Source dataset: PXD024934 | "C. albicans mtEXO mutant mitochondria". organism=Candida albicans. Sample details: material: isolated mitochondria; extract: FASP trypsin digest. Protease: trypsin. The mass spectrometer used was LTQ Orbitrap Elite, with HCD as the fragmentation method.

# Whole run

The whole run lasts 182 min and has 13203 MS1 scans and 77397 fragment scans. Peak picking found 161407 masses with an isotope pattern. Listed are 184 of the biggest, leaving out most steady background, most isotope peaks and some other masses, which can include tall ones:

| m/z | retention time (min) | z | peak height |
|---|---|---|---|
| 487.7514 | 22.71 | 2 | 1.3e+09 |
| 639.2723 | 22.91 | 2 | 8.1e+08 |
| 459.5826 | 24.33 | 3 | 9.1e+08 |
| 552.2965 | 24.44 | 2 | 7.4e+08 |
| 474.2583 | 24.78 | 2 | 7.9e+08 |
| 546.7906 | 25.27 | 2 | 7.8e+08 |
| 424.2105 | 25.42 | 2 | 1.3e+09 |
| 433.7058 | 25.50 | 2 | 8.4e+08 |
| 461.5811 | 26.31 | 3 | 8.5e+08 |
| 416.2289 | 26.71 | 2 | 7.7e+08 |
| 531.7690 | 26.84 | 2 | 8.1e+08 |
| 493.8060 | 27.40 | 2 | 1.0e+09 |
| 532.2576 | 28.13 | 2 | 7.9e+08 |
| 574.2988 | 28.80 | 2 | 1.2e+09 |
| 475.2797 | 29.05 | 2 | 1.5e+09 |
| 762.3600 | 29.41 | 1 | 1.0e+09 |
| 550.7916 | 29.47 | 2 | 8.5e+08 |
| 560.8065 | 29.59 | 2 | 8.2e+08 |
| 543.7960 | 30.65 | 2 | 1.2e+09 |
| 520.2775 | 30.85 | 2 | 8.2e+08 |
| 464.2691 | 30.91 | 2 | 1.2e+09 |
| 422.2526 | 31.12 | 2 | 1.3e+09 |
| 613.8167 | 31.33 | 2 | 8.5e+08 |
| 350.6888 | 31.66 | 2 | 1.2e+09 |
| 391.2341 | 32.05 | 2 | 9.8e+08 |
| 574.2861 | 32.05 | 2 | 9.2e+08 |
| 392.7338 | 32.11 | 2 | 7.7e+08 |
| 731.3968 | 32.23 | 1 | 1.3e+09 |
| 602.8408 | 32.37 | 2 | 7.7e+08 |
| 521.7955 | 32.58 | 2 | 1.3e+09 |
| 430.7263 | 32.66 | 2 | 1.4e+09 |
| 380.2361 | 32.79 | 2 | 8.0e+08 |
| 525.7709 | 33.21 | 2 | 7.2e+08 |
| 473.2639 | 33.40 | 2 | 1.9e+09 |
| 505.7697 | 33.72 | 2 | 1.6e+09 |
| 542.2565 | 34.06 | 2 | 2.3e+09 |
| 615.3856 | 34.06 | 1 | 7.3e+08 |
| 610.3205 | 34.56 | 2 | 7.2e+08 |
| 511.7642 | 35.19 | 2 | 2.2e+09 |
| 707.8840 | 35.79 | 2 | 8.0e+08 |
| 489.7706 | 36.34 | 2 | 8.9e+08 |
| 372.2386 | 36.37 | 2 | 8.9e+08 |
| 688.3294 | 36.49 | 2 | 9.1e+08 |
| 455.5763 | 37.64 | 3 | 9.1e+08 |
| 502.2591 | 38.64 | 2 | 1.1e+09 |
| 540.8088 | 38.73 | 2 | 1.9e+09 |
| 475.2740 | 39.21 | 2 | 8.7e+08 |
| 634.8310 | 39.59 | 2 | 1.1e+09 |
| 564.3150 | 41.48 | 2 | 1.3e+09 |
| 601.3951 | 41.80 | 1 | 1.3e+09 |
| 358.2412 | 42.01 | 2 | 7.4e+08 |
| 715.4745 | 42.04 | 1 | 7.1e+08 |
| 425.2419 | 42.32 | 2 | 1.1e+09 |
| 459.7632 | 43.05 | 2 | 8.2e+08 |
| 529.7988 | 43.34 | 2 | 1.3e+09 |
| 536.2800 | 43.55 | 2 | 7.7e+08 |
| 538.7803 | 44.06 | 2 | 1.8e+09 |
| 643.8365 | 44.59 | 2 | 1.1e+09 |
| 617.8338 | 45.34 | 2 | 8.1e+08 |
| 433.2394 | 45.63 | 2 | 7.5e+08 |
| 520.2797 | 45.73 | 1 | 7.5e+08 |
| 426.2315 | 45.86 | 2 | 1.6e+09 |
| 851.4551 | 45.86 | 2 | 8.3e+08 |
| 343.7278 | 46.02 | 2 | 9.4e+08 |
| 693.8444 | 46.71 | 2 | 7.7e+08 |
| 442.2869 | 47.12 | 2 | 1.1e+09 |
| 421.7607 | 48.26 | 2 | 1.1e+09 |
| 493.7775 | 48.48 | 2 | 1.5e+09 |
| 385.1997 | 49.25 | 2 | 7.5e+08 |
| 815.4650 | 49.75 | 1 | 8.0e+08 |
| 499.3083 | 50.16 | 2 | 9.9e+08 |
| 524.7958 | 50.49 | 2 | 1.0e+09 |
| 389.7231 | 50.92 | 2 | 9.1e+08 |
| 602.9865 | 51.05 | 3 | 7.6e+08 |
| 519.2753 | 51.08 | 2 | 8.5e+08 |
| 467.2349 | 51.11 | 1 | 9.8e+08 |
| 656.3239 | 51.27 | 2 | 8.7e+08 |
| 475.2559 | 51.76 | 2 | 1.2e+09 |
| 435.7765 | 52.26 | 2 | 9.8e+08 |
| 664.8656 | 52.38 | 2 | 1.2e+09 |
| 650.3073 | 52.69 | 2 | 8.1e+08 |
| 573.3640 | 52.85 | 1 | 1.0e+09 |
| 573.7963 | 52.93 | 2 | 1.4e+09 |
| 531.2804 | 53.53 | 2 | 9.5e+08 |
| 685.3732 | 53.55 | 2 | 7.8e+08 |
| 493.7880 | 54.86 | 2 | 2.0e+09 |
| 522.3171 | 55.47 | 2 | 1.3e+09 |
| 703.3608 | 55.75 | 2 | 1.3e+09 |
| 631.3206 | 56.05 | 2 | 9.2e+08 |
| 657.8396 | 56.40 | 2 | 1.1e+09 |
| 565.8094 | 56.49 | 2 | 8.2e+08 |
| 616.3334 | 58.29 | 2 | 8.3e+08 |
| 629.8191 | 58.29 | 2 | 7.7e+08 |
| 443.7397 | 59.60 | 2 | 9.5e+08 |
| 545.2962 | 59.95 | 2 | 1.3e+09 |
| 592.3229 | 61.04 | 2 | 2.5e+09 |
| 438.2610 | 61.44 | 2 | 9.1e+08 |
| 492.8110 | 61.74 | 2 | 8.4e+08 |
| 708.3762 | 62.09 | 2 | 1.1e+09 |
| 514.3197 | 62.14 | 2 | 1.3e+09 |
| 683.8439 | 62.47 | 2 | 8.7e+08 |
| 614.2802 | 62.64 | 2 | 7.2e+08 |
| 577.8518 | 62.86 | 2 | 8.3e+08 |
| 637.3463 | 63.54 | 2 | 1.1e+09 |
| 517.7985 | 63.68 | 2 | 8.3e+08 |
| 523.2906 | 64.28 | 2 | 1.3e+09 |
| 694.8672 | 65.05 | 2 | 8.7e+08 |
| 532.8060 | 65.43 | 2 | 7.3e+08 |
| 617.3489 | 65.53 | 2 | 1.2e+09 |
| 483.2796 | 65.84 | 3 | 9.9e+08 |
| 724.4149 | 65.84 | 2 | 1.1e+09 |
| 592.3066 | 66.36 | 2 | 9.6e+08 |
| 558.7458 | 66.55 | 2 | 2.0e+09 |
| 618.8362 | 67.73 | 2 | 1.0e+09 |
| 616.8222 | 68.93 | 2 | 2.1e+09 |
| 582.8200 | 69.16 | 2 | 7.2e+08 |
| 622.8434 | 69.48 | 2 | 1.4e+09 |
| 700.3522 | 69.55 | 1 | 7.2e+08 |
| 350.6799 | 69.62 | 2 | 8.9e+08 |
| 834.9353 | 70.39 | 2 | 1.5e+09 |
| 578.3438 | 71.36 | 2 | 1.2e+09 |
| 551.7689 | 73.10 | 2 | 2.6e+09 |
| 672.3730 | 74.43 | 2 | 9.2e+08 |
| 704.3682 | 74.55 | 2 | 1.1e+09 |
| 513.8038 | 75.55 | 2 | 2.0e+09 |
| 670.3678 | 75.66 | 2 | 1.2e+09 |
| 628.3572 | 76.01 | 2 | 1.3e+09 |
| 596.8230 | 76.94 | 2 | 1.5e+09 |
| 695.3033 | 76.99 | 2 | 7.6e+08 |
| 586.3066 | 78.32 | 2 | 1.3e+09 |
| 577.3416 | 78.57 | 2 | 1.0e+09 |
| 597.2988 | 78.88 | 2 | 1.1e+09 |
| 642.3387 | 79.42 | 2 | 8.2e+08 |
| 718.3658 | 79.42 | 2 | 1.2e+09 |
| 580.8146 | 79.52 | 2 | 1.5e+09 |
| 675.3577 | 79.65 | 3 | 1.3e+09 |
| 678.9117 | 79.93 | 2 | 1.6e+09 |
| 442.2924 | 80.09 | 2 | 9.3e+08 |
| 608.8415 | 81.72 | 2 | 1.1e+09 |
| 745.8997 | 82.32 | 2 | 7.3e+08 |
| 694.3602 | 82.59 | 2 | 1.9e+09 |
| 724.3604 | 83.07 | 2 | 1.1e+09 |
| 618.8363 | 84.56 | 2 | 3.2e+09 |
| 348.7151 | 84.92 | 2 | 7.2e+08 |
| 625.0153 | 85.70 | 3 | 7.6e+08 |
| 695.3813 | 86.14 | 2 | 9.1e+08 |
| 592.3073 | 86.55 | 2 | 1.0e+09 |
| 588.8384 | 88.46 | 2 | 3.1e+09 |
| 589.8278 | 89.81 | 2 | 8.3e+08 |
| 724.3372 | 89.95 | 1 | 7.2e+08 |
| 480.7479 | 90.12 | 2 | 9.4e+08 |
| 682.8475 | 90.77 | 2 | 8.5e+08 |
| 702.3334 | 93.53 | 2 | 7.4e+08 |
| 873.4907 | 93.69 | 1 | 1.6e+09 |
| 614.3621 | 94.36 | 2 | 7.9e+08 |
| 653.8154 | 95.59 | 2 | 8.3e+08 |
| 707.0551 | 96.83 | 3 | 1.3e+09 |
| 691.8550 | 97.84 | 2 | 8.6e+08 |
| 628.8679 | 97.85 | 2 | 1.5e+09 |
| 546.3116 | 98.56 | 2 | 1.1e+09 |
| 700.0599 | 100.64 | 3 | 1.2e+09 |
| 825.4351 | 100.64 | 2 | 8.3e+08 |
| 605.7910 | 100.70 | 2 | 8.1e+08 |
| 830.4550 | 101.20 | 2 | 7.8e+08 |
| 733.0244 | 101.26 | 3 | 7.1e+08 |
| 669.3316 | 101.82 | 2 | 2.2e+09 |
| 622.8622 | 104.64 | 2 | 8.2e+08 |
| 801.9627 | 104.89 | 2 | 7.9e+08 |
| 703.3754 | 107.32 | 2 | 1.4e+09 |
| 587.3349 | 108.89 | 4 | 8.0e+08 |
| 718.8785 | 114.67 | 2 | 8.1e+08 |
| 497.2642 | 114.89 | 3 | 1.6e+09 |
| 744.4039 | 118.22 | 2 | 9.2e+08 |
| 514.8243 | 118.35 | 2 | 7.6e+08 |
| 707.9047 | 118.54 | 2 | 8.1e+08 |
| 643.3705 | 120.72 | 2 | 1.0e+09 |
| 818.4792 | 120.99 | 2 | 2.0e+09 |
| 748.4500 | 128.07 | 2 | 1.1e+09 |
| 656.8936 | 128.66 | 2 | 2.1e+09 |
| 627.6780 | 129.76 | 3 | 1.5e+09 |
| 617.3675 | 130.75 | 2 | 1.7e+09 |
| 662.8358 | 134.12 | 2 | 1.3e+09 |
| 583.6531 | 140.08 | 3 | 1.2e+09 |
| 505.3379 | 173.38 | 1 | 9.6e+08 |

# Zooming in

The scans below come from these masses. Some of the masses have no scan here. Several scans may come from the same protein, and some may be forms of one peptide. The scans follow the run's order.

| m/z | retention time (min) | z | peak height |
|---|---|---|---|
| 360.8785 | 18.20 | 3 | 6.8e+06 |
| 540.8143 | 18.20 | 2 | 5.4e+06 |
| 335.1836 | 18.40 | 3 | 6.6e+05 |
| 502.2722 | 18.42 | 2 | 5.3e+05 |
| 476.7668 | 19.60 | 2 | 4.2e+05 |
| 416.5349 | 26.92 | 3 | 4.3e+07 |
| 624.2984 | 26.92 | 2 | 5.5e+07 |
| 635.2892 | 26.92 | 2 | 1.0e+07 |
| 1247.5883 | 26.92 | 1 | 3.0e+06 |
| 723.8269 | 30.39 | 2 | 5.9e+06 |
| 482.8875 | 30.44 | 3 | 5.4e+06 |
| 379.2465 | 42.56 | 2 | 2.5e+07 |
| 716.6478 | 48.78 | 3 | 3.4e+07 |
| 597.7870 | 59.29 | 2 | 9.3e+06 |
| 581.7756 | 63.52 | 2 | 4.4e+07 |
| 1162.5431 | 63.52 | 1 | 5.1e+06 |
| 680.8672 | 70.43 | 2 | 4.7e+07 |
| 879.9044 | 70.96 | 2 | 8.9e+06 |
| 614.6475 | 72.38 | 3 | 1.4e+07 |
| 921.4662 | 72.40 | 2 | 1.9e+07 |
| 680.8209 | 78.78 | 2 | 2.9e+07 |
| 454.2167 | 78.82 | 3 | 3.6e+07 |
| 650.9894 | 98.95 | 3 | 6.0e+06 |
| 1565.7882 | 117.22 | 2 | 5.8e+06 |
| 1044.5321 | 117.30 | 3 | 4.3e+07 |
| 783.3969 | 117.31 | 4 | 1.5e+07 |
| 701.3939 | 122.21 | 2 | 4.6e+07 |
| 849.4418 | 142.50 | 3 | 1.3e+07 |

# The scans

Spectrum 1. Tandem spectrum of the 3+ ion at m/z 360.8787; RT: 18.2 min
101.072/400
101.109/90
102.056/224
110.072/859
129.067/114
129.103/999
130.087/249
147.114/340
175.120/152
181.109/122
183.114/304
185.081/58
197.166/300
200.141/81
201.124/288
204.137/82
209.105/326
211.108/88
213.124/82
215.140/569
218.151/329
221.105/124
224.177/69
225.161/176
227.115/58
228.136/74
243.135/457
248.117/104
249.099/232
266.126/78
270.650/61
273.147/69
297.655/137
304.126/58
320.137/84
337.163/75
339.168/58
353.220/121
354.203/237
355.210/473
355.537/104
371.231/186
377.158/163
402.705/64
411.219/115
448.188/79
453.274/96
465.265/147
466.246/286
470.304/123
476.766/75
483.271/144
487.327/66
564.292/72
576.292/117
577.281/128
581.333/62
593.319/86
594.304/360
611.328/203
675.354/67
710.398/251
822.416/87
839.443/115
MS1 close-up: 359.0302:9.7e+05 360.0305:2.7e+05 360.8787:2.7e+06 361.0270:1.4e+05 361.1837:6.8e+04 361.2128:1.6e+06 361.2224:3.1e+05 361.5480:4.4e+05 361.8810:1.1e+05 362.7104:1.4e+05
Putative peptide: KLEVQQHAK
ID confidence: firm, 99%
Also possible: none found
Peak annotations:
- 129.103: y_1-H2O
- 110.072: imm(H)
- 215.140: int(LE-CO)
- 355.210: y_3
- 243.135: int(LE)
- 101.072: imm(Q)
- 594.304: y_5-NH3
- 147.114: y_1
- 218.151: y_2
- 209.105: int(HA)
- 201.124: y_2-NH3
- 466.246: y_4-NH3
- 710.398: y_6
- 130.087: y_1-NH3
- 354.203: b_3-NH3
- 102.056: imm(E)
- 611.328: y_5
- 371.231: b_3
- 225.161: b_2-NH3
- 483.271: y_4
- 297.655: y_5-NH3 2+
- 470.304: b_4
- 181.109: int(HA-CO)
- 353.220: b_3-H2O
- 839.443: y_7
- 411.219: y_7-H2O 2+
- 453.274: b_4-NH3
- 101.109: a_1
- 822.416: y_7-NH3
- 200.141: y_2-H2O
- 266.126: int(QH)
- 476.766: y_8 2+
- 337.163: int(QHA)
- 228.136: int(VQ)
- 224.177: b_2-H2O
- 581.333: b_5-NH3

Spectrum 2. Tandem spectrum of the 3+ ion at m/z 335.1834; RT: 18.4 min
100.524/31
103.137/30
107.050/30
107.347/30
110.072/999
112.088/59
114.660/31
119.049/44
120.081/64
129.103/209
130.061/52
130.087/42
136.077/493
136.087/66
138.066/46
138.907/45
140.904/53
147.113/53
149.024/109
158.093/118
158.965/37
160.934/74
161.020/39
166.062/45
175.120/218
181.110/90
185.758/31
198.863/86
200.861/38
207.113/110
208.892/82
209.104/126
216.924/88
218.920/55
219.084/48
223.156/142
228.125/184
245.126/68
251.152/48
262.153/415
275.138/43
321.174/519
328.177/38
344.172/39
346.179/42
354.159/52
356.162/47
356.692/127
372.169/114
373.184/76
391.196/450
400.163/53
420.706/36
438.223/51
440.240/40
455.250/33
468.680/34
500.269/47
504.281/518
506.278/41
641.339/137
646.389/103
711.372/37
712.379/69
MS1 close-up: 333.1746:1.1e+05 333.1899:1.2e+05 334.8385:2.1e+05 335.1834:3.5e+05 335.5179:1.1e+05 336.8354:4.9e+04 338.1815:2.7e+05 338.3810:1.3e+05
Putative peptide: KYAHIESR
ID confidence: firm, 99%
Also possible: none found
Peak annotations:
- 110.072: imm(H)
- 321.174: y_5 2+
- 504.281: y_4
- 136.077: imm(Y)
- 391.196: y_3
- 262.153: y_2
- 175.120: y_1
- 223.156: int(HI-CO)
- 641.339: y_5
- 356.692: y_6 2+
- 209.104: int(AH)
- 158.093: y_1-NH3
- 372.169: int(YAH)
- 181.110: int(AH-CO)
- 373.184: y_3-H2O
- 712.379: y_6
- 245.126: y_2-NH3
- 112.088: imm(R-NH3)
- 438.223: y_7 2+
- 251.152: int(HI)
- 500.269: b_4
- 275.138: b_2-NH3
- 346.179: b_3-NH3

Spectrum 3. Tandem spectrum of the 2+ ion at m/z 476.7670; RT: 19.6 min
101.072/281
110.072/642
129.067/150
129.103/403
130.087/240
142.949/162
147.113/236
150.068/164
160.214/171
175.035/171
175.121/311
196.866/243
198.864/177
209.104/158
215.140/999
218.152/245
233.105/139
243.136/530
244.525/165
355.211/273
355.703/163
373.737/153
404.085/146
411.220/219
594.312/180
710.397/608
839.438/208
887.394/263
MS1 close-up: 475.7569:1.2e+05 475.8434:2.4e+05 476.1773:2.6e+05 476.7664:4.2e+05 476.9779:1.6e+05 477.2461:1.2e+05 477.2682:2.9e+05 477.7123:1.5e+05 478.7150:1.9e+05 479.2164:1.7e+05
Relative to scan 1, this peptide measures about 128.09 Da lighter. The peaks in common include scan 1's y_1, y_2, y_3, y_6 and y_7. Moved by the same mass: scan 1's b_3 to 243.136 (b_2 here).
Putative peptide: LEVQQHAK
ID confidence: good, 90%
Also possible: none found
Peak annotations:
- 215.140: a_2
- 110.072: imm(H)
- 710.397: y_6
- 243.136: b_2
- 129.103: y_1-H2O
- 101.072: imm(Q)
- 355.211: y_3
- 218.152: y_2
- 130.087: y_1-NH3
- 147.113: y_1
- 411.220: y_7-H2O 2+
- 839.438: y_7
- 355.703: y_6 2+
- 209.104: int(HA)

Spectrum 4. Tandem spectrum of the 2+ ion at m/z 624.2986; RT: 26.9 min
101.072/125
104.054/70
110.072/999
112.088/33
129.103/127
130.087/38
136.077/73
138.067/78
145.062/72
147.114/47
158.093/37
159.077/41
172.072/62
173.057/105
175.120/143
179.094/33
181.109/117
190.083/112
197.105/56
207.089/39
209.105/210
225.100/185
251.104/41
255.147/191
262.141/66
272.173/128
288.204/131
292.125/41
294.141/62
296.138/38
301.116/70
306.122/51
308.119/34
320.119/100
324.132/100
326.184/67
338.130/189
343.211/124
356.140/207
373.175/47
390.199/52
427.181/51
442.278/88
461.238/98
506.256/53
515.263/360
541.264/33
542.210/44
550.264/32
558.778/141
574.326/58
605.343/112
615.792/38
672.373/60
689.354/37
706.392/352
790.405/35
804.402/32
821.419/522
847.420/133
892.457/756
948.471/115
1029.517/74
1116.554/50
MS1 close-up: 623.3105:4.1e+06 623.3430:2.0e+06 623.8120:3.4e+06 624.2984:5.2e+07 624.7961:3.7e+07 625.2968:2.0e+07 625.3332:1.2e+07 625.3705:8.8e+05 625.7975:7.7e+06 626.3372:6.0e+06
Putative peptide: MSHADTYVAPR
ID confidence: firm, 99%
Also possible: none found
Peak annotations:
- 110.072: imm(H)
- 892.457: y_8
- 821.419: y_7
- 515.263: y_9 2+
- 706.392: y_6
- 209.105: int(HA)
- 356.140: b_3
- 255.147: y_2-NH3
- 338.130: b_3-H2O
- 225.100: int(SH)
- 175.120: y_1
- 558.778: y_10 2+
- 272.173: y_2
- 343.211: y_3
- 181.109: int(HA-CO)
- 605.343: y_5
- 324.132: int(HAD)
- 442.278: y_4
- 1029.517: y_9
- 136.077: imm(Y)
- 104.054: imm(M)
- 326.184: y_3-NH3
- 197.105: int(SH-CO)
- 506.256: y_9-H2O 2+
- 427.181: b_4
- 1116.554: y_10
- 542.210: b_5
- 207.089: int(SH-H2O)
- 296.138: int(SHA)
- 158.093: y_1-NH3
- 112.088: imm(R-NH3)
- 550.264: y_10-NH3 2+
Probable co-eluting peptide: DGQTGTDLAQDK [z=2] - y_1 147.114, b_2 173.057, y_2 262.141, b_3 301.116, y_3 390.199, y_4 461.238, y_5 574.326, y_6 689.354, y_8 847.420, y_9 948.471

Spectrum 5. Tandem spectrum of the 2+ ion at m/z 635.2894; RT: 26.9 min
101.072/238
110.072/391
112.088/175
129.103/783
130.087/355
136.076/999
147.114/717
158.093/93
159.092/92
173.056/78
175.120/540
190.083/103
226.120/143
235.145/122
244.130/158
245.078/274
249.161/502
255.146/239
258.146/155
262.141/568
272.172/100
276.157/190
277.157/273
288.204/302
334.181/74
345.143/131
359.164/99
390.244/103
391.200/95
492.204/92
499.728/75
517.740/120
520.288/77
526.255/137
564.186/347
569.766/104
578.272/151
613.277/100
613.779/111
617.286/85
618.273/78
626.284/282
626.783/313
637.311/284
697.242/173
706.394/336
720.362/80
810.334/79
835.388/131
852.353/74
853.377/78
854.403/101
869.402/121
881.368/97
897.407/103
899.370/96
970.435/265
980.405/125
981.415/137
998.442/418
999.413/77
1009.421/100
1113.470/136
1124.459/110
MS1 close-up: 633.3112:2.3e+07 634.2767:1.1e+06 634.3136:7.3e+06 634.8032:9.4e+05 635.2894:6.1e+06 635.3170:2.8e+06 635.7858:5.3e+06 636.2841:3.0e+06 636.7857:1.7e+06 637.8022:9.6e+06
Against scan 4, this peptide measures about 21.98 Da heavier. The peaks in common include scan 4's y_1, y_2 and y_6. Shifted by that mass, divided by the ion's charge: that scan's b_5 to 564.186, y_9 2+ to 526.255, y_10 2+ to 569.766.
Putative peptide: MSHADTYVAPR and a sodium ion in place of a proton (+21.982 Da), position not fixed by the fragments
ID confidence: good, 90%
Also possible: none found
Peak annotations:
- 136.076: imm(Y)
- 175.120: y_1
- 110.072: imm(H)
- 564.186: b_5
- 706.394: y_6
- 626.783: prec-NH3 2+
- 626.284: prec-H2O 2+
- 255.146: y_2-NH3
- 112.088: imm(R-NH3)
- 981.415: b_9-H2O 13C
- 526.255: y_9 2+
- 980.405: b_9-H2O
- 517.740: y_9-NH3 2+
- 569.766: y_10 2+
- 897.407: y_8-NH3
- 272.172: y_2
- 158.093: y_1-NH3

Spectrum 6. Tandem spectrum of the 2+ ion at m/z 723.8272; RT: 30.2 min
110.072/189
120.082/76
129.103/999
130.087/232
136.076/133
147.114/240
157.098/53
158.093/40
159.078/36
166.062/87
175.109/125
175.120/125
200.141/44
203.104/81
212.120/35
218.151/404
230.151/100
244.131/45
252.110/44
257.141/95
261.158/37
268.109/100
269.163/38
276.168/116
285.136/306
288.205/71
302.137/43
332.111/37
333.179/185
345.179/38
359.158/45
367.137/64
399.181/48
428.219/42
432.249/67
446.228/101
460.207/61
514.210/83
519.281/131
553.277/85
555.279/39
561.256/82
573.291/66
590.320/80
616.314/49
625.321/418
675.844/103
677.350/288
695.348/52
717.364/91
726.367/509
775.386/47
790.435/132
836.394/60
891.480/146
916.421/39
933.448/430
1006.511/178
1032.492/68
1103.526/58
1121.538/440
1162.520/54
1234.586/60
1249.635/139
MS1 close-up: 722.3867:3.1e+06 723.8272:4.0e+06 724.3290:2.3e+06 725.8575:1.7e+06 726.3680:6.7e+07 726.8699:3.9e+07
Putative peptide: FHNDPPADYTNR
ID confidence: firm, 99%
Also possible: none found
Peak annotations:
- 933.448: y_8
- 285.136: b_2
- 110.072: imm(H)
- 136.076: imm(Y)
- 175.120: y_1
- 257.141: a_2
- 553.277: y_4
- 514.210: b_4
- 120.082: imm(F)
- 367.137: int(HND)
- 836.394: y_7
- 1162.520: y_10
- 399.181: b_3
- 158.093: y_1-NH3
- 916.421: y_8-NH3

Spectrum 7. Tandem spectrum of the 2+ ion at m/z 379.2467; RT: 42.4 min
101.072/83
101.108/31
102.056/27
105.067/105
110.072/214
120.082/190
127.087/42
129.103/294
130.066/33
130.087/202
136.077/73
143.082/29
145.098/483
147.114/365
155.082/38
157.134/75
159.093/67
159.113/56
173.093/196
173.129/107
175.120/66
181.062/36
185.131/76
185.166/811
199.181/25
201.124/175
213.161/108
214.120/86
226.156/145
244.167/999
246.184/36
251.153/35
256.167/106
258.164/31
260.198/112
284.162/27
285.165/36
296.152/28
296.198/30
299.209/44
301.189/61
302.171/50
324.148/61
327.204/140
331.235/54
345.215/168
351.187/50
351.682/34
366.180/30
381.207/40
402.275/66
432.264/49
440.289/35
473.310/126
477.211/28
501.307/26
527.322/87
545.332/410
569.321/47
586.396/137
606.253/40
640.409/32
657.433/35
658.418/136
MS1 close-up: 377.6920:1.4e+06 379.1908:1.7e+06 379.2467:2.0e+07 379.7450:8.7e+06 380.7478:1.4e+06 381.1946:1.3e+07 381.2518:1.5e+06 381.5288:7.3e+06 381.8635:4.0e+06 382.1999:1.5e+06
Putative peptide: VISLTPK
ID confidence: firm, 99%
Also possible: none found
Peak annotations:
- 244.167: y_2
- 185.166: a_2
- 545.332: y_5
- 147.114: y_1
- 129.103: y_1-H2O
- 130.087: y_1-NH3
- 201.124: int(IS)
- 345.215: y_3
- 226.156: y_2-H2O
- 327.204: y_3-H2O
- 658.418: y_6
- 213.161: b_2
- 173.129: int(IS-CO)
- 527.322: y_5-H2O
- 302.171: int(SLT)
- 440.289: y_4-H2O
- 640.409: y_6-H2O
- 101.108: imm(K)
- 284.162: int(SLT-H2O)

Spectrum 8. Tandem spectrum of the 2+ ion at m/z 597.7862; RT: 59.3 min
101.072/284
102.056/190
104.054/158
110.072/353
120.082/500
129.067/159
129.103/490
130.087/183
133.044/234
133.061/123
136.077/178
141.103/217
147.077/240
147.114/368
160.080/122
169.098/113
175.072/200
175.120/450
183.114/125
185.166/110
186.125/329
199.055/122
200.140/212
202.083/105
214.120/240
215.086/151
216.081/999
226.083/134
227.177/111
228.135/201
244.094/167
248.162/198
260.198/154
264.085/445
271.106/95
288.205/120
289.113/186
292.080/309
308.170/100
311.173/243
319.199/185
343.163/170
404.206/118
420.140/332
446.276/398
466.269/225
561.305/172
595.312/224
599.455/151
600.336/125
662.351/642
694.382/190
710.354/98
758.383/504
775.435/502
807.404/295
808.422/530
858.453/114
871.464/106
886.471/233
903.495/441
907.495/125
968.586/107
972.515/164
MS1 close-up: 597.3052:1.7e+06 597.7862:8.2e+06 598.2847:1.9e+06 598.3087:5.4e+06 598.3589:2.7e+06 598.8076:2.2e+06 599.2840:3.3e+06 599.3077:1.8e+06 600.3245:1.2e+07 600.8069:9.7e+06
Putative peptide: C[Carbamidomethyl]MQITDASLR
ID confidence: firm, 99%
Also possible: none found
Peak annotations:
- 662.351: y_6
- 775.435: y_7
- 175.120: y_1
- 264.085: a_2
- 903.495: y_8
- 446.276: y_4
- 420.140: b_3
- 292.080: b_2
- 101.072: imm(Q)
- 133.044: a_1
- 886.471: y_8-NH3
- 561.305: y_5
- 104.054: imm(M)
- 288.205: y_2
Probable co-eluting peptide: SSNVNVEFATK [z=2] - y_1 147.114, b_2 175.072, y_2 248.162, y_3 319.199, y_4 466.269, y_5 595.312, y_6 694.382, y_7 808.422, y_8 907.495

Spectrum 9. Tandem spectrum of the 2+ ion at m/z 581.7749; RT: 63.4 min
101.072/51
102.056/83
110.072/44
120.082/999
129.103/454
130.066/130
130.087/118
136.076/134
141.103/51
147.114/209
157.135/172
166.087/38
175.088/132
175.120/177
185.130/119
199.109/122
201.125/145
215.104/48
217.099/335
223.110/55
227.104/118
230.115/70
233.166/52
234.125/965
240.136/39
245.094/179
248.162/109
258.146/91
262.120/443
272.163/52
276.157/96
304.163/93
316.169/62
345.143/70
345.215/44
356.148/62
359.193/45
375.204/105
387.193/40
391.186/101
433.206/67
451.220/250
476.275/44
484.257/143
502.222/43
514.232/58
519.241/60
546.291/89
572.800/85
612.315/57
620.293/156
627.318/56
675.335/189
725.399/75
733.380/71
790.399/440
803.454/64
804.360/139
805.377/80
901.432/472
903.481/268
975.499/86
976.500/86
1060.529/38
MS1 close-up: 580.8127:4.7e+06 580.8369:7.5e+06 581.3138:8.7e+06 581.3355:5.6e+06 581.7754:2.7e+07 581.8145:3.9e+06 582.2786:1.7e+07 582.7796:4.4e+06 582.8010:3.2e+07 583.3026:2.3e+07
Putative peptide: FNPEELEER
ID confidence: firm, 99%
Also possible: none found
Peak annotations:
- 120.082: imm(F)
- 234.125: a_2
- 901.432: y_7
- 262.120: b_2
- 451.220: y_7 2+
- 675.335: y_5
- 245.094: b_2-NH3
- 175.120: y_1
- 199.109: int(PE-CO)
- 227.104: int(PE)
- 304.163: y_2
- 546.291: y_4
- 102.056: imm(E)
- 433.206: y_3
- 356.148: int(PEE)
Probable co-eluting peptide: ALSYLQPPDR [z=2] - b_2 185.130, b_3 272.163, y_4 484.257, y_5 612.315, y_6 725.399, y_8 975.499

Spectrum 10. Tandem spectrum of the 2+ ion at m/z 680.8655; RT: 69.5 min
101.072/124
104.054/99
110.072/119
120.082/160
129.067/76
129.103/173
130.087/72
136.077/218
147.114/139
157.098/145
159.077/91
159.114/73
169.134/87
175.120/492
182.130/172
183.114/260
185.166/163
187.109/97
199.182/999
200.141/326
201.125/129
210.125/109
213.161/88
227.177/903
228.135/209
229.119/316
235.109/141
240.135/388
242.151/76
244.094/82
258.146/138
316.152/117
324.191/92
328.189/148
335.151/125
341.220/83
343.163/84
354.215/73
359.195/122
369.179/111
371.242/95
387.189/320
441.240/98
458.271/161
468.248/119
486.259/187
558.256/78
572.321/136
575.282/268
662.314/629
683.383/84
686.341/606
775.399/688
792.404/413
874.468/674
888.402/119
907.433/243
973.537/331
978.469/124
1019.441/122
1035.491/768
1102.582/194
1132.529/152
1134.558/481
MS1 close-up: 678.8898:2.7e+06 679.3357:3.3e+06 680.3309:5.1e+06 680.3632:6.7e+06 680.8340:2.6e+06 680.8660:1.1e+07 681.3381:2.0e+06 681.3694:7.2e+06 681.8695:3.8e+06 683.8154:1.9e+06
Putative peptide: LLVGADGYNSPVR
ID confidence: firm, 99%
Also possible: none found
Peak annotations:
- 199.182: a_2
- 227.177: b_2
- 1035.491: y_10
- 175.120: y_1
- 1134.558: y_11
- 792.404: y_7
- 907.433: y_8
- 136.077: imm(Y)
- 228.135: int(VGA)
- 458.271: y_4
- 572.321: y_5
- 978.469: y_9
- 371.242: y_3
- 343.163: int(VGAD)
- 341.220: int(LVGA)
- 244.094: int(GAD)
- 354.215: y_3-NH3
Probable co-eluting peptide: ASVEVVISPTSDR [z=2] - b_2 159.077, b_3 258.146, b_4 387.189, b_5 486.259, y_5 575.282, y_6 662.314, y_7 775.399, y_8 874.468, y_9 973.537, y_10 1102.582

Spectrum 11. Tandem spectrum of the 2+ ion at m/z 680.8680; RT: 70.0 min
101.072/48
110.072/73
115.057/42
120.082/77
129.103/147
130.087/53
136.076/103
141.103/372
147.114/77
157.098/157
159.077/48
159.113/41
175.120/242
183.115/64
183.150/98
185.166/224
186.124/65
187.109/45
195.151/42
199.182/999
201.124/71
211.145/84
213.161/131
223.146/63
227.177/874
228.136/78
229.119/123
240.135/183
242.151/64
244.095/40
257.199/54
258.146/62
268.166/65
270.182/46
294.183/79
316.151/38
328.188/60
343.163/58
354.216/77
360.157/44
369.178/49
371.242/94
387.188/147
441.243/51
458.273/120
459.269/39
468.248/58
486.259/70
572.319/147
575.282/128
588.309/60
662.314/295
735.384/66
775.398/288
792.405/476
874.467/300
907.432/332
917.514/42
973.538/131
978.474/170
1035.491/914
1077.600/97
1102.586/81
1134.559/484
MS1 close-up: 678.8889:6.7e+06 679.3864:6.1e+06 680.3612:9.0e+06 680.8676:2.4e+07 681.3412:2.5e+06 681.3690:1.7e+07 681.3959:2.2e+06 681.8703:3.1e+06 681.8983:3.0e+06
Same precursor as scan 10. Recurring here: that scan's y_3, y_4, y_5, y_7, y_8, y_9, y_10 and y_11.
Putative peptide: LLVGADGYNSPVR
ID confidence: firm, 99%
Also possible: none found
Peak annotations:
- 199.182: a_2
- 1035.491: y_10
- 227.177: b_2
- 1134.559: y_11
- 792.405: y_7
- 907.432: y_8
- 175.120: y_1
- 185.166: int(LV-CO)
- 978.474: y_9
- 157.098: int(VG)
- 572.319: y_5
- 129.103: int(VG-CO)
- 213.161: int(LV)
- 458.273: y_4
- 136.076: imm(Y)
- 371.242: y_3
- 228.136: int(VGA)
- 354.216: y_3-NH3
- 735.384: y_6
- 343.163: int(VGAD)
- 270.182: int(LVG)
- 244.095: int(GAD)

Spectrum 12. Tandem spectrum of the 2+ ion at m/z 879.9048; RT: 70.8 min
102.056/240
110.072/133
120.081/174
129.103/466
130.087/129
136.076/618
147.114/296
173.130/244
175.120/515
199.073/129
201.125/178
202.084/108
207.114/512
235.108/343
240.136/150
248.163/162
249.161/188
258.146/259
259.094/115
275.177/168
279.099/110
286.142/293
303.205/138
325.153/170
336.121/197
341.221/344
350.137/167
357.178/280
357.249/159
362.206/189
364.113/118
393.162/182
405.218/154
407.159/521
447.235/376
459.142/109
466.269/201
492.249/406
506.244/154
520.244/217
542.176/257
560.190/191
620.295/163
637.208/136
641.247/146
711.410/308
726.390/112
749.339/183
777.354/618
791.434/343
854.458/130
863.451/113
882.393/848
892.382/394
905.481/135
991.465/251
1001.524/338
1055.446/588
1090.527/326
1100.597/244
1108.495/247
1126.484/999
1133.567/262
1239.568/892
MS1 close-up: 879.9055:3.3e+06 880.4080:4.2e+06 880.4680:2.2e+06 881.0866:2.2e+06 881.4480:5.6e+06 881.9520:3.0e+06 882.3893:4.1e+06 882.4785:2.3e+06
Putative peptide: AYDGIIAYDSQDANSR
ID confidence: firm, 99%
Also possible: none found
Peak annotations:
- 1126.484: y_10
- 1239.568: y_11
- 777.354: y_7
- 136.076: imm(Y)
- 1055.446: y_9
- 407.159: b_4
- 175.120: y_1
- 207.114: a_2
- 492.249: a_5
- 892.382: y_8
- 447.235: y_4
- 235.108: b_2
- 286.142: int(DGI)
- 520.244: b_5
- 336.121: int(YDG)
- 350.137: b_3
Probable co-eluting peptide: KIESC[Carbamidomethyl]GTSSGTPSASVVIEESGEAEK [z=3] - y_1 147.114, y_6 620.295, y_7 749.339, y_9 991.465, y_10 1090.527, b_11 1108.495

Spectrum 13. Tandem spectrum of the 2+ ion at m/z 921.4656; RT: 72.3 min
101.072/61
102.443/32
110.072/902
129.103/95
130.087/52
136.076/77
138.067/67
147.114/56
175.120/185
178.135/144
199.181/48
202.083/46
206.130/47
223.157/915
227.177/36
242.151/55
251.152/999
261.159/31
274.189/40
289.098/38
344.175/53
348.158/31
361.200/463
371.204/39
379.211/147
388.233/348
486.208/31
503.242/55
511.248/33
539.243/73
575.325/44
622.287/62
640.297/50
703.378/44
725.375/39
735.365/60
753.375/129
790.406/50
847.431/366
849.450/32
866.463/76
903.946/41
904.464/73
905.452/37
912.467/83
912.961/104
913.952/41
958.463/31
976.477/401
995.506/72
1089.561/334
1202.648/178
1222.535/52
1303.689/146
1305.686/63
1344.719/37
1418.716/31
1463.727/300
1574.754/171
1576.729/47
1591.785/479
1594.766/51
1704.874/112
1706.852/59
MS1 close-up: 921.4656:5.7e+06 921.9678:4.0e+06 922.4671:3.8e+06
Putative peptide: HLQC[Carbamidomethyl]TLIEGSSLDNVR
ID confidence: firm, 99%
Also possible: none found
Peak annotations:
- 251.152: b_2
- 223.157: a_2
- 110.072: imm(H)
- 1591.785: y_14
- 361.200: b_3-H2O
- 976.477: y_9
- 847.431: y_8
- 388.233: y_3
- 1089.561: y_10
- 1463.727: y_13
- 175.120: y_1
- 1202.648: y_11
- 1574.754: y_14-NH3
- 379.211: b_3
- 1303.689: y_12
- 753.375: b_6
- 1704.874: y_15
- 912.961: prec-NH3 2+
- 912.467: prec-H2O 2+
- 866.463: b_7
- 539.243: b_4
- 995.506: b_8
- 622.287: b_5-H2O
- 101.072: imm(Q)
- 735.365: b_6-H2O
- 242.151: int(LQ)
- 790.406: y_7
- 640.297: b_5
- 199.181: int(LI-CO)
- 703.378: y_6
- 274.189: y_2
- 371.204: y_3-NH3
- 289.098: int(QC[Carbamidomethyl])
- 227.177: int(LI)
- 511.248: a_4
- 958.463: y_9-H2O

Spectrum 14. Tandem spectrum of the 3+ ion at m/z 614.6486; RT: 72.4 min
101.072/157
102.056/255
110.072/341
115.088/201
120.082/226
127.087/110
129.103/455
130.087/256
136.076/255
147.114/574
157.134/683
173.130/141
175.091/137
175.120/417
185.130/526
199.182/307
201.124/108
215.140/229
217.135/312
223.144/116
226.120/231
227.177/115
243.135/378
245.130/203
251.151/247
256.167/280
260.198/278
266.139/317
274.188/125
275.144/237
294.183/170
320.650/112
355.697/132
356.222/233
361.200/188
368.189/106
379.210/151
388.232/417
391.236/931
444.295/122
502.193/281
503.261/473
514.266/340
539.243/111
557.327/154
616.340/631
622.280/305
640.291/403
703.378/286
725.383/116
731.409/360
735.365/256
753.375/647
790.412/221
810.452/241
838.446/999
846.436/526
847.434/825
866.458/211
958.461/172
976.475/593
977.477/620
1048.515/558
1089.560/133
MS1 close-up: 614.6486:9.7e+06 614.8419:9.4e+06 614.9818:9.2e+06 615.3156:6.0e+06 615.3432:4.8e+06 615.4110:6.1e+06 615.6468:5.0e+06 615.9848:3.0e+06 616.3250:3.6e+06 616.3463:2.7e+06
Same neutral mass as scan 13, at another charge and at about the same time. Recurring here: that scan's y_1, y_2, y_3, y_6, y_7, y_8, y_9 and y_10.
Putative peptide: HLQC[Carbamidomethyl]TLIEGSSLDNVR
ID confidence: firm, 99%
Also possible: none found
Peak annotations:
- 847.434: y_8
- 753.375: b_6
- 616.340: y_5
- 977.477: y_9 13C
- 976.475: y_9
- 503.261: y_4
- 175.120: y_1
- 388.232: y_3
- 640.291: b_5
- 110.072: imm(H)
- 622.280: b_5-H2O
- 703.378: y_6
- 735.365: b_6-H2O
- 102.056: imm(E)
- 251.151: b_2
- 356.222: int(LIE)
- 790.412: y_7
- 866.458: b_7
- 361.200: b_3-H2O
- 958.461: y_9-H2O
- 101.072: imm(Q)
- 379.210: b_3
- 1089.560: y_10
- 274.188: y_2
- 725.383: a_6
- 320.650: b_5 2+
- 539.243: b_4
- 368.189: b_6-H2O 2+

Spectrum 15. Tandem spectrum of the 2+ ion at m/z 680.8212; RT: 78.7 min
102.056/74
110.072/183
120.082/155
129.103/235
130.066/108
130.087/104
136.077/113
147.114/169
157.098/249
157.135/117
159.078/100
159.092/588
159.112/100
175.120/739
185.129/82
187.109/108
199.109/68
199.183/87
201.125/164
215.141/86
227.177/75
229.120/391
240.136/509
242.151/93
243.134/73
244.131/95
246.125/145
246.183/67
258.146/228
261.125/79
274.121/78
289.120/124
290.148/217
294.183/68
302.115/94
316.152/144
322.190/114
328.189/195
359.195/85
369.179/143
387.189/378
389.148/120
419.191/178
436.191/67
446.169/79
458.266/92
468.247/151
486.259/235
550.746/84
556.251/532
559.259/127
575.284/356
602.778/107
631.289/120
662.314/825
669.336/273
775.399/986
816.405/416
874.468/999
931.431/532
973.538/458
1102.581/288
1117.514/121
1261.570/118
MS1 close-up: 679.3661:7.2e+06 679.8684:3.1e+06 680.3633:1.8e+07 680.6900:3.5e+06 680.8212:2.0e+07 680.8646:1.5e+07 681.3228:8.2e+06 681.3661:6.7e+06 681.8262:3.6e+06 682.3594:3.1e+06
Putative peptide: VGSWDFIHEDR
ID confidence: firm, 99%
Also possible: none found
Peak annotations:
- 175.120: y_1
- 159.092: imm(W)
- 556.251: y_4
- 931.431: y_7
- 816.405: y_6
- 669.336: y_5
- 157.098: b_2
- 129.103: a_2
- 290.148: y_2
- 110.072: imm(H)
- 419.191: y_3
- 120.082: imm(F)
- 559.259: y_8 2+
- 1117.514: y_8
- 631.289: y_10 2+
- 389.148: int(SWD)
- 1261.570: y_10
- 602.778: y_9 2+
- 244.131: b_3
- 550.746: y_8-NH3 2+
- 446.169: int(GSWD)
- 102.056: imm(E)
Probable co-eluting peptide: ASVEVVISPTSDR [z=2] - b_2 159.078, b_3 258.146, b_4 387.189, b_5 486.259, y_5 575.284, y_6 662.314, y_7 775.399, y_8 874.468, y_9 973.538, y_10 1102.581

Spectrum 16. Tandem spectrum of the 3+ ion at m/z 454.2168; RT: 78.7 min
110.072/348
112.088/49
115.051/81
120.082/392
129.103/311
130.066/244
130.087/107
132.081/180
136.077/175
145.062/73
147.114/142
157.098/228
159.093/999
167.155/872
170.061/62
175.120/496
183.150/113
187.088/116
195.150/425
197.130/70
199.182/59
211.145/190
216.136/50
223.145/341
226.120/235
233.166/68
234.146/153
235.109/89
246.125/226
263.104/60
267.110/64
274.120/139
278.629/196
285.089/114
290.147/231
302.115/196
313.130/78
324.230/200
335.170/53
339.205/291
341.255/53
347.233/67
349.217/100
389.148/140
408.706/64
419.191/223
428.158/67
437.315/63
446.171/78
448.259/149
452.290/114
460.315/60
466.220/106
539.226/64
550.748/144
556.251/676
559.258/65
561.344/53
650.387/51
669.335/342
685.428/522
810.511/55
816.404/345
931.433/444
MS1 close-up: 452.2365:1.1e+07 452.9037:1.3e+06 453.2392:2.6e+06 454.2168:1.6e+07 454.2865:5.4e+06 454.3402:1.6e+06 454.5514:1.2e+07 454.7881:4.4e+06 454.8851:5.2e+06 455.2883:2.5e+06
The same neutral mass as scan 15, in a different charge state and at about the same time. The peaks in common include that scan's y_1, y_2, y_3, y_4, y_5, y_6, y_7 and y_8 2+.
Putative peptide: VGSWDFIHEDR
ID confidence: firm, 99%
Also possible: none found
Peak annotations:
- 159.093: imm(W)
- 556.251: y_4
- 175.120: y_1
- 931.433: y_7
- 120.082: imm(F)
- 110.072: imm(H)
- 816.404: y_6
- 669.335: y_5
- 129.103: a_2
- 226.120: b_3-H2O
- 290.147: y_2
- 157.098: b_2
- 246.125: int(SW-CO)
- 419.191: y_3
- 302.115: int(WD)
- 278.629: y_4 2+
- 550.748: y_8-NH3 2+
- 389.148: int(SWD)
- 274.120: int(SW)
- 466.220: y_7 2+
- 235.109: int(DF-CO)
- 446.171: int(GSWD)
- 145.062: int(GS)
- 559.258: y_8 2+
- 408.706: y_6 2+
- 267.110: int(HE)
- 539.226: y_4-NH3
- 263.104: int(DF)
- 335.170: y_5 2+
- 216.136: a_3
- 112.088: imm(R-NH3)

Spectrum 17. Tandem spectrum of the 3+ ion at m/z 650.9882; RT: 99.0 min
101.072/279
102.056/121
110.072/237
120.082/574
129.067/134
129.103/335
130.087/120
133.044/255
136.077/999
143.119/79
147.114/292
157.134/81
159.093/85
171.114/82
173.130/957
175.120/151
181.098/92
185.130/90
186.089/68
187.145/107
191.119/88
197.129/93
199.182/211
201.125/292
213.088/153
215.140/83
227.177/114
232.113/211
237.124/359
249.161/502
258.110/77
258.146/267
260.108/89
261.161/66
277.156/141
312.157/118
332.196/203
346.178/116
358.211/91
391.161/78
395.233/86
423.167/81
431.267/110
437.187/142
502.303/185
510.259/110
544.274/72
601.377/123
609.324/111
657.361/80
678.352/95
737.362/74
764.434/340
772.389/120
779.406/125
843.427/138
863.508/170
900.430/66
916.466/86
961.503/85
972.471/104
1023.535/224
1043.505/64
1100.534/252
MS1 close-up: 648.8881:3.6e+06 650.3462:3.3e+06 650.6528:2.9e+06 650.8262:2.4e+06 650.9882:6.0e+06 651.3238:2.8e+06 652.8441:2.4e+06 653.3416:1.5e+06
Putative peptide: TYQIDQGDIHTLFNER at M+1
ID confidence: fair, 75%
Also possible: none found
Peak annotations:
- 136.077: imm(Y)
- 120.082: imm(F)
- 237.124: a_2
- 101.072: imm(Q)
- 110.072: imm(H)
- 175.120: y_1
- 843.427: y_14 2+
- 779.406: y_6
- 102.056: imm(E)
- 678.352: y_5
- 916.466: y_7
- 391.161: int(FNE)

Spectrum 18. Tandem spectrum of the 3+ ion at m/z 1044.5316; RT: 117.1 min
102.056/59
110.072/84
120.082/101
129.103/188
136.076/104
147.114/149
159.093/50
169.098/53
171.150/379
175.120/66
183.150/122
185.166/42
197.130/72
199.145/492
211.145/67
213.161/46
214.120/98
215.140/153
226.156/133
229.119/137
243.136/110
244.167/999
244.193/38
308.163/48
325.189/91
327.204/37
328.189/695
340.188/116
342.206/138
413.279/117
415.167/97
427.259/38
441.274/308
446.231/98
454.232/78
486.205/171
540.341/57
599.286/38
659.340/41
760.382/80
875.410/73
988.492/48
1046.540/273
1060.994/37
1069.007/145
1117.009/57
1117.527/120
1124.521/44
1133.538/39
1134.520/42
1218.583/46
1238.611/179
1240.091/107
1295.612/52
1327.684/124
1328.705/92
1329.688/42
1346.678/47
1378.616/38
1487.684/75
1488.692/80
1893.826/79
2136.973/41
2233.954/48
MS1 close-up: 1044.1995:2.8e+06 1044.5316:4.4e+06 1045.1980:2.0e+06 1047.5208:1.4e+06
Putative peptide: VVEIVNPIEPDLDNHNLTEIDTNVSDPK at M+2
ID confidence: firm, 98%
Also possible: none found
Peak annotations:
- 244.167: y_2
- 328.189: b_3
- 199.145: b_2
- 171.150: a_2
- 441.274: b_4
- 129.103: y_1-H2O
- 1238.611: y_22 2+
- 215.140: int(LT)
- 147.114: y_1
- 1069.007: y_19 2+
- 342.206: int(VEI)
- 229.119: int(VE)
- 226.156: y_2-H2O
- 183.150: int(PI-CO)
- 1117.527: y_10
- 413.279: a_4
- 340.188: int(PIE)
- 243.136: int(EI)
- 214.120: int(VN)
- 446.231: y_4
- 325.189: int(NPI)
- 110.072: imm(H)
- 760.382: y_7
- 454.232: int(NPIE)
- 875.410: y_8
- 197.130: int(LT-H2O)
- 211.145: int(PI)
- 102.056: imm(E)
- 540.341: b_5
- 1295.612: y_23 2+
- 988.492: y_9
- 213.161: int(IV)
- 1218.583: y_11
- 1124.521: y_20-H2O 2+
- 185.166: int(IV-CO)
- 659.340: y_6
- 2136.973: y_19
- 1133.538: y_20 2+
- 327.204: int(IVN)

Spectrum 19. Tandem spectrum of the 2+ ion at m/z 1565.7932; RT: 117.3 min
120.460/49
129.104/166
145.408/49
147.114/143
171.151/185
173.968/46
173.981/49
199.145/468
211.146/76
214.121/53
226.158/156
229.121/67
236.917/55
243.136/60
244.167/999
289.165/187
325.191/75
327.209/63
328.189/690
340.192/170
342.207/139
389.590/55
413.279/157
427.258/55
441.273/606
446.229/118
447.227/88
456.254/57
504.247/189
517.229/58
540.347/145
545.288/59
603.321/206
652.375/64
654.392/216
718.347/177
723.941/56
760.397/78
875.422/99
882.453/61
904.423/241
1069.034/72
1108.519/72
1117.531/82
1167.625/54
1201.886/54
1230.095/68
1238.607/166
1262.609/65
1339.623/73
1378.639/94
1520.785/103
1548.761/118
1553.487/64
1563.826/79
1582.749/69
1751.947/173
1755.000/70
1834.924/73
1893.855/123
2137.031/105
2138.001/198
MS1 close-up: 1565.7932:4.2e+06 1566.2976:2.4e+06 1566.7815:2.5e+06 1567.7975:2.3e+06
Putative peptide: VVEIVNPIEPDLDNHNLTEIDTNVSDPK at M+1
ID confidence: firm, 98%
Also possible: none found
Peak annotations:
- 244.167: y_2
- 328.189: b_3
- 441.273: b_4
- 199.145: b_2
- 654.392: b_6
- 171.151: a_2
- 340.192: int(PIE)
- 1238.607: y_22 2+
- 129.104: y_1-H2O
- 413.279: a_4
- 226.158: y_2-H2O
- 540.347: b_5
- 147.114: y_1
- 342.207: int(VEI)
- 446.229: y_4
- 2137.031: y_19
- 875.422: y_8
- 1117.531: y_10
- 760.397: y_7
- 211.146: int(PI)
- 325.191: int(NPI)
- 1069.034: y_19 2+
- 1230.095: y_22-NH3 2+
- 229.121: int(VE)
- 327.209: int(IVN)
- 243.136: int(EI)
- 545.288: y_5
- 214.121: int(VN)

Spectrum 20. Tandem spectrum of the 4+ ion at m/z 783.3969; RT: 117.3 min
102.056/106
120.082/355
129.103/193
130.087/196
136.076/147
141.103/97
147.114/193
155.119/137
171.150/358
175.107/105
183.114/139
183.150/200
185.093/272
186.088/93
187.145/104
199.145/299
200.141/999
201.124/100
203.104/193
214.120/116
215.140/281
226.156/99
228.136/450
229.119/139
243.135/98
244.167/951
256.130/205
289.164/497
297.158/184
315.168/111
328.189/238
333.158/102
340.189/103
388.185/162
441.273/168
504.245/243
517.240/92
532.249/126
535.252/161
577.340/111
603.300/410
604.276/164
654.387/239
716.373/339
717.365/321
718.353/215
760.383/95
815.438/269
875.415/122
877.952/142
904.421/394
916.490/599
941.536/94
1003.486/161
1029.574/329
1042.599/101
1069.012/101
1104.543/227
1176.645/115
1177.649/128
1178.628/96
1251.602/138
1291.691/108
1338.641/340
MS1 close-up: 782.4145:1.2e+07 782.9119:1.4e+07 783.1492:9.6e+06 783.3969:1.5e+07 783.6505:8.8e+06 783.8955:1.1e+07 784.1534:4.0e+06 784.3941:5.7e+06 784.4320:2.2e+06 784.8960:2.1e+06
Putative peptide: VVEIVNPIEPDLDNHNLTEIDTNVSDPK at M+1
ID confidence: fair, 70%
Also possible: VVEIVNPIEPDLDNHN[Deamidated]LTEIDTNVSDPK, speculative, 5%; VVEIVNPIEPDLDN[Deamidated]HNLTEIDTNVSDPK, speculative, 5%
The extra dalton could be deamidation or an isotope peak.
Peak annotations (first sequence):
- 244.167: y_2
- 171.150: a_2
- 199.145: b_2
- 654.387: b_6
- 328.189: b_3
- 130.087: y_1-NH3
- 129.103: y_1-H2O
- 147.114: y_1
- 297.158: int(TNV-H2O)
- 441.273: b_4
- 875.415: y_8
- 315.168: int(TNV)
- 102.056: imm(E)
- 340.189: int(PIE)
- 1069.012: y_19 2+
- 226.156: y_2-H2O
- 760.383: y_7

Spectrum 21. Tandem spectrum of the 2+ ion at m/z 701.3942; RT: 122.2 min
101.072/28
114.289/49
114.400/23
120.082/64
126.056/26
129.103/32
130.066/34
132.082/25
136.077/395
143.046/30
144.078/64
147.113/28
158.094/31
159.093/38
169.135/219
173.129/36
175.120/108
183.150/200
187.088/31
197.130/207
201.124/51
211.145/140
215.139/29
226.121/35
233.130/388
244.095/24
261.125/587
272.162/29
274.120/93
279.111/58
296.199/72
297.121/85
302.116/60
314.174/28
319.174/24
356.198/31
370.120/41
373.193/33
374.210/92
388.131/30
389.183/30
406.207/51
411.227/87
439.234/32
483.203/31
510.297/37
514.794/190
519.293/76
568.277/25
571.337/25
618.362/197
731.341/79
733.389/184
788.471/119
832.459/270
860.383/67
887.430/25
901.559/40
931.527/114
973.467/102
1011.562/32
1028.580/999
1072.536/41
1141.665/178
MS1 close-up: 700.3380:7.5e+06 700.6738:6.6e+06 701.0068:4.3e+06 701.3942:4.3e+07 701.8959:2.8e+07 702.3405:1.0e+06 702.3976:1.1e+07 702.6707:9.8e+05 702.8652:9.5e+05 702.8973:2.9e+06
Putative peptide: YPLPVVDVLSGSR
ID confidence: firm, 99%
Also possible: none found
Peak annotations:
- 1028.580: y_10
- 261.125: b_2
- 136.077: imm(Y)
- 233.130: a_2
- 832.459: y_8
- 169.135: int(PV-CO)
- 197.130: int(PV)
- 183.150: int(PL-CO)
- 618.362: y_6
- 514.794: y_10 2+
- 733.389: y_7
- 1141.665: y_11
- 211.145: int(PL)
- 931.527: y_9
- 175.120: y_1
- 374.210: b_3
- 411.227: int(PVVD)
- 519.293: y_5
- 296.199: int(PVV)
- 406.207: y_4
- 201.124: int(LS)
- 510.297: int(PVVDV)
- 173.129: int(LS-CO)
- 1011.562: y_10-NH3
- 158.094: y_1-NH3
- 356.198: b_3-H2O
- 389.183: y_4-NH3
- 314.174: int(VVD)
- 571.337: y_11 2+
- 319.174: y_3
Probable co-eluting peptide: DWASQGNGPLVLEYETYR [z=3] - b_2 302.116, y_3 439.234, y_4 568.277, y_5 731.341, y_6 860.383, y_7 973.467, y_8 1072.536

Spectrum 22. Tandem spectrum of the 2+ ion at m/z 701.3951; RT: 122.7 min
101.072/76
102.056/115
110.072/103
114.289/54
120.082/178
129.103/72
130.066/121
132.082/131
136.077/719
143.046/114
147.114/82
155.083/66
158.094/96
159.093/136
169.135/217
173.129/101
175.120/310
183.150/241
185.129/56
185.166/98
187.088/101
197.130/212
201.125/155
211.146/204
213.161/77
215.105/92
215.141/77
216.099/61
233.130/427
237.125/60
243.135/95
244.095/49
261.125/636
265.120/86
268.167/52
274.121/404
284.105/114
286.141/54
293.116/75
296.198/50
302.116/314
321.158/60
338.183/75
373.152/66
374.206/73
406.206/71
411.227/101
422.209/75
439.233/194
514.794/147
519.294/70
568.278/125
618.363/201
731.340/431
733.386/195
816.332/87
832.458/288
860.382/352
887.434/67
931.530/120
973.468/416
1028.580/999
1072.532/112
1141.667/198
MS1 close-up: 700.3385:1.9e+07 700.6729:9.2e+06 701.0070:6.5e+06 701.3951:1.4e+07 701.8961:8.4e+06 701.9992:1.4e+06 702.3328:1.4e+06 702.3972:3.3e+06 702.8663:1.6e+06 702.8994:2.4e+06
Same precursor as scan 21. The peaks in common include scan 21's y_5, y_6, y_7, y_8, y_9, y_10, y_10 2+ and y_11.
Putative peptide: YPLPVVDVLSGSR
ID confidence: firm, 99%
Also possible: none found
Peak annotations:
- 1028.580: y_10
- 136.077: imm(Y)
- 261.125: b_2
- 233.130: a_2
- 175.120: y_1
- 832.458: y_8
- 183.150: int(PL-CO)
- 169.135: int(PV-CO)
- 197.130: int(PV)
- 211.146: int(PL)
- 618.363: y_6
- 1141.667: y_11
- 733.386: y_7
- 201.125: int(LS)
- 514.794: y_10 2+
- 931.530: y_9
- 173.129: int(LS-CO)
- 411.227: int(PVVD)
- 185.166: int(VL-CO)
- 158.094: y_1-NH3
- 215.105: int(VD)
- 213.161: int(VL)
- 374.206: b_3
- 406.206: y_4
- 519.294: y_5
- 296.198: int(PVV)
Probable co-eluting peptide: DWASQGNGPLVLEYETYR [z=3] - b_2 302.116, y_2 338.183, b_3 373.152, y_3 439.233, y_4 568.278, y_5 731.340, b_8 816.332, y_6 860.382, y_7 973.468, y_8 1072.532

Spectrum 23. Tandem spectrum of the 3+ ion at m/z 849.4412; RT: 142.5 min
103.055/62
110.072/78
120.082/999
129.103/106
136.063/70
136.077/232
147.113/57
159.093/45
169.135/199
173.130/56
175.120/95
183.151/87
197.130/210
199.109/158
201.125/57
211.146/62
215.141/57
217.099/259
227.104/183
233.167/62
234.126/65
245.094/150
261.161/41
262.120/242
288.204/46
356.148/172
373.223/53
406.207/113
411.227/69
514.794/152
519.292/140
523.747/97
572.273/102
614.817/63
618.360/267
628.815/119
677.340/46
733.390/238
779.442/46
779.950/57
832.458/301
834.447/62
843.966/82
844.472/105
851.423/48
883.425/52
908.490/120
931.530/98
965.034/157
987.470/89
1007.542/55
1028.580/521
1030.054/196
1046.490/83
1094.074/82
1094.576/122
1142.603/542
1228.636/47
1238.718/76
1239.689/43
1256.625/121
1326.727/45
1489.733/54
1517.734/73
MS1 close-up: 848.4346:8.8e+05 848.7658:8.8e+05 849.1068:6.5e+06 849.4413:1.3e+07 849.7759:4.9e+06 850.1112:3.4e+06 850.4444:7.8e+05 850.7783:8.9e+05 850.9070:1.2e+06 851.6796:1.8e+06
Putative peptide: FNPEELEERYPLPVVDVLSGSR at M+1
ID confidence: firm, 99%
Also possible: none found
Peak annotations:
- 120.082: imm(F)
- 1142.603: y_20 2+
- 1028.580: y_10
- 832.458: y_8
- 618.360: y_6
- 262.120: b_2
- 733.390: y_7
- 136.077: imm(Y)
- 197.130: int(PV)
- 169.135: int(PV-CO)
- 227.104: int(PE)
- 356.148: int(PEE)
- 199.109: int(PE-CO)
- 965.034: y_17 2+
- 514.794: y_10 2+
- 245.094: b_2-NH3
- 519.292: y_5
- 1094.576: y_19 2+ 13C
- 908.490: y_16 2+
- 406.207: y_4
- 844.472: y_15 2+ 13C
- 931.530: y_9
- 175.120: y_1
- 183.151: int(PL-CO)
- 1094.074: y_19 2+
- 843.966: y_15 2+
- 1238.718: y_12
- 1517.734: b_12
- 411.227: int(PVVD)
- 234.126: a_2
- 211.146: int(PL)
- 779.950: y_14 2+ 13C
- 201.125: int(LS)
- 173.130: int(LS-CO)
- 1489.733: a_12
- 779.442: y_14 2+

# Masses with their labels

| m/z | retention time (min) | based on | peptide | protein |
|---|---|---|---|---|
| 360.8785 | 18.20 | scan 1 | KLEVQQHAK | Ribosomal protein L37a (A0A8H6BST6) |
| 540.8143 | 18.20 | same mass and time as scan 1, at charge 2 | KLEVQQHAK | Ribosomal protein L37a (A0A8H6BST6) |
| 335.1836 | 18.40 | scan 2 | KYAHIESR | COQ6 |
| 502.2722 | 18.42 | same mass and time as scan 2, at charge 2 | KYAHIESR | COQ6 |
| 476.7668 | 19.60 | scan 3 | LEVQQHAK | Ribosomal protein L37a (A0A8H6BST6) |
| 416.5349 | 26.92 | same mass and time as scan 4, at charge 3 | MSHADTYVAPR | COQ6 |
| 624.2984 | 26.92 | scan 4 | MSHADTYVAPR | COQ6 |
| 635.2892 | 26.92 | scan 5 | MSHADTYVAPR and a sodium ion in place of a proton (+21.982 Da), position not fixed by the fragments | COQ6 |
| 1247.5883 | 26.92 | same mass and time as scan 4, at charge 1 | MSHADTYVAPR | COQ6 |
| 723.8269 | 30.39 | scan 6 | FHNDPPADYTNR | COQ6 |
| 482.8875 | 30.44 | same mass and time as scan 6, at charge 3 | FHNDPPADYTNR | COQ6 |
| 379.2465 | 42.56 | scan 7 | VISLTPK | COQ6 |
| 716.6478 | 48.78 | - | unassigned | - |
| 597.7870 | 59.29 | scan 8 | C[Carbamidomethyl]MQITDASLR | Ribosomal protein L37a (A0A8H6BST6) |
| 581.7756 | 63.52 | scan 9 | FNPEELEER | COQ6 |
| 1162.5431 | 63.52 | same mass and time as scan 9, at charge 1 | FNPEELEER | COQ6 |
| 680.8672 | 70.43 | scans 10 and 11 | LLVGADGYNSPVR | COQ6 |
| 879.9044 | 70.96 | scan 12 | AYDGIIAYDSQDANSR | COQ6 |
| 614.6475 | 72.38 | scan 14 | HLQC[Carbamidomethyl]TLIEGSSLDNVR | COQ6 |
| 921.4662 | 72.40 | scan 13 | HLQC[Carbamidomethyl]TLIEGSSLDNVR | COQ6 |
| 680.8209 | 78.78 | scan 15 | VGSWDFIHEDR | COQ6 |
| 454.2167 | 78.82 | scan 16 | VGSWDFIHEDR | COQ6 |
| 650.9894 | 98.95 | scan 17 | TYQIDQGDIHTLFNER at M+1 (uncertain) | Ribosomal protein L37a (A0A8H6BST6), if the peptide is right |
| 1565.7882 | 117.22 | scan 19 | VVEIVNPIEPDLDNHNLTEIDTNVSDPK at M+1 | COQ6 |
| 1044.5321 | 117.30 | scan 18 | VVEIVNPIEPDLDNHNLTEIDTNVSDPK at M+2 | COQ6 |
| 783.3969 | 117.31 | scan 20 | VVEIVNPIEPDLDNHNLTEIDTNVSDPK at M+1 (uncertain) | COQ6 |
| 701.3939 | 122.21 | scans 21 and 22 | YPLPVVDVLSGSR | COQ6 |
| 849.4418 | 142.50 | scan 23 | FNPEELEERYPLPVVDVLSGSR at M+1 | COQ6 |

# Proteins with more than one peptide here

- Scans 1, 3 and 8: 3 peptides of Ribosomal protein L37a (FOB64_006937, A0A8H6BST6). These scans cover residues 367-376 and 738-746 of its 802 residues. Scan 17 may belong here too.
- Scans 2, 4, 5, 6, 7, 9, 10, 11, 12, 13, 14, 15, 16, 18, 19, 20, 21, 22 and 23: 12 peptides of Ubiquinone biosynthesis monooxygenase COQ6, mitochondrial (COQ6, Q5AHZ4). These scans cover residues 42-57, 59-77, 86-96, 99-114, 160-187, 205-225, 333-354 and 361-371 of its 480 residues.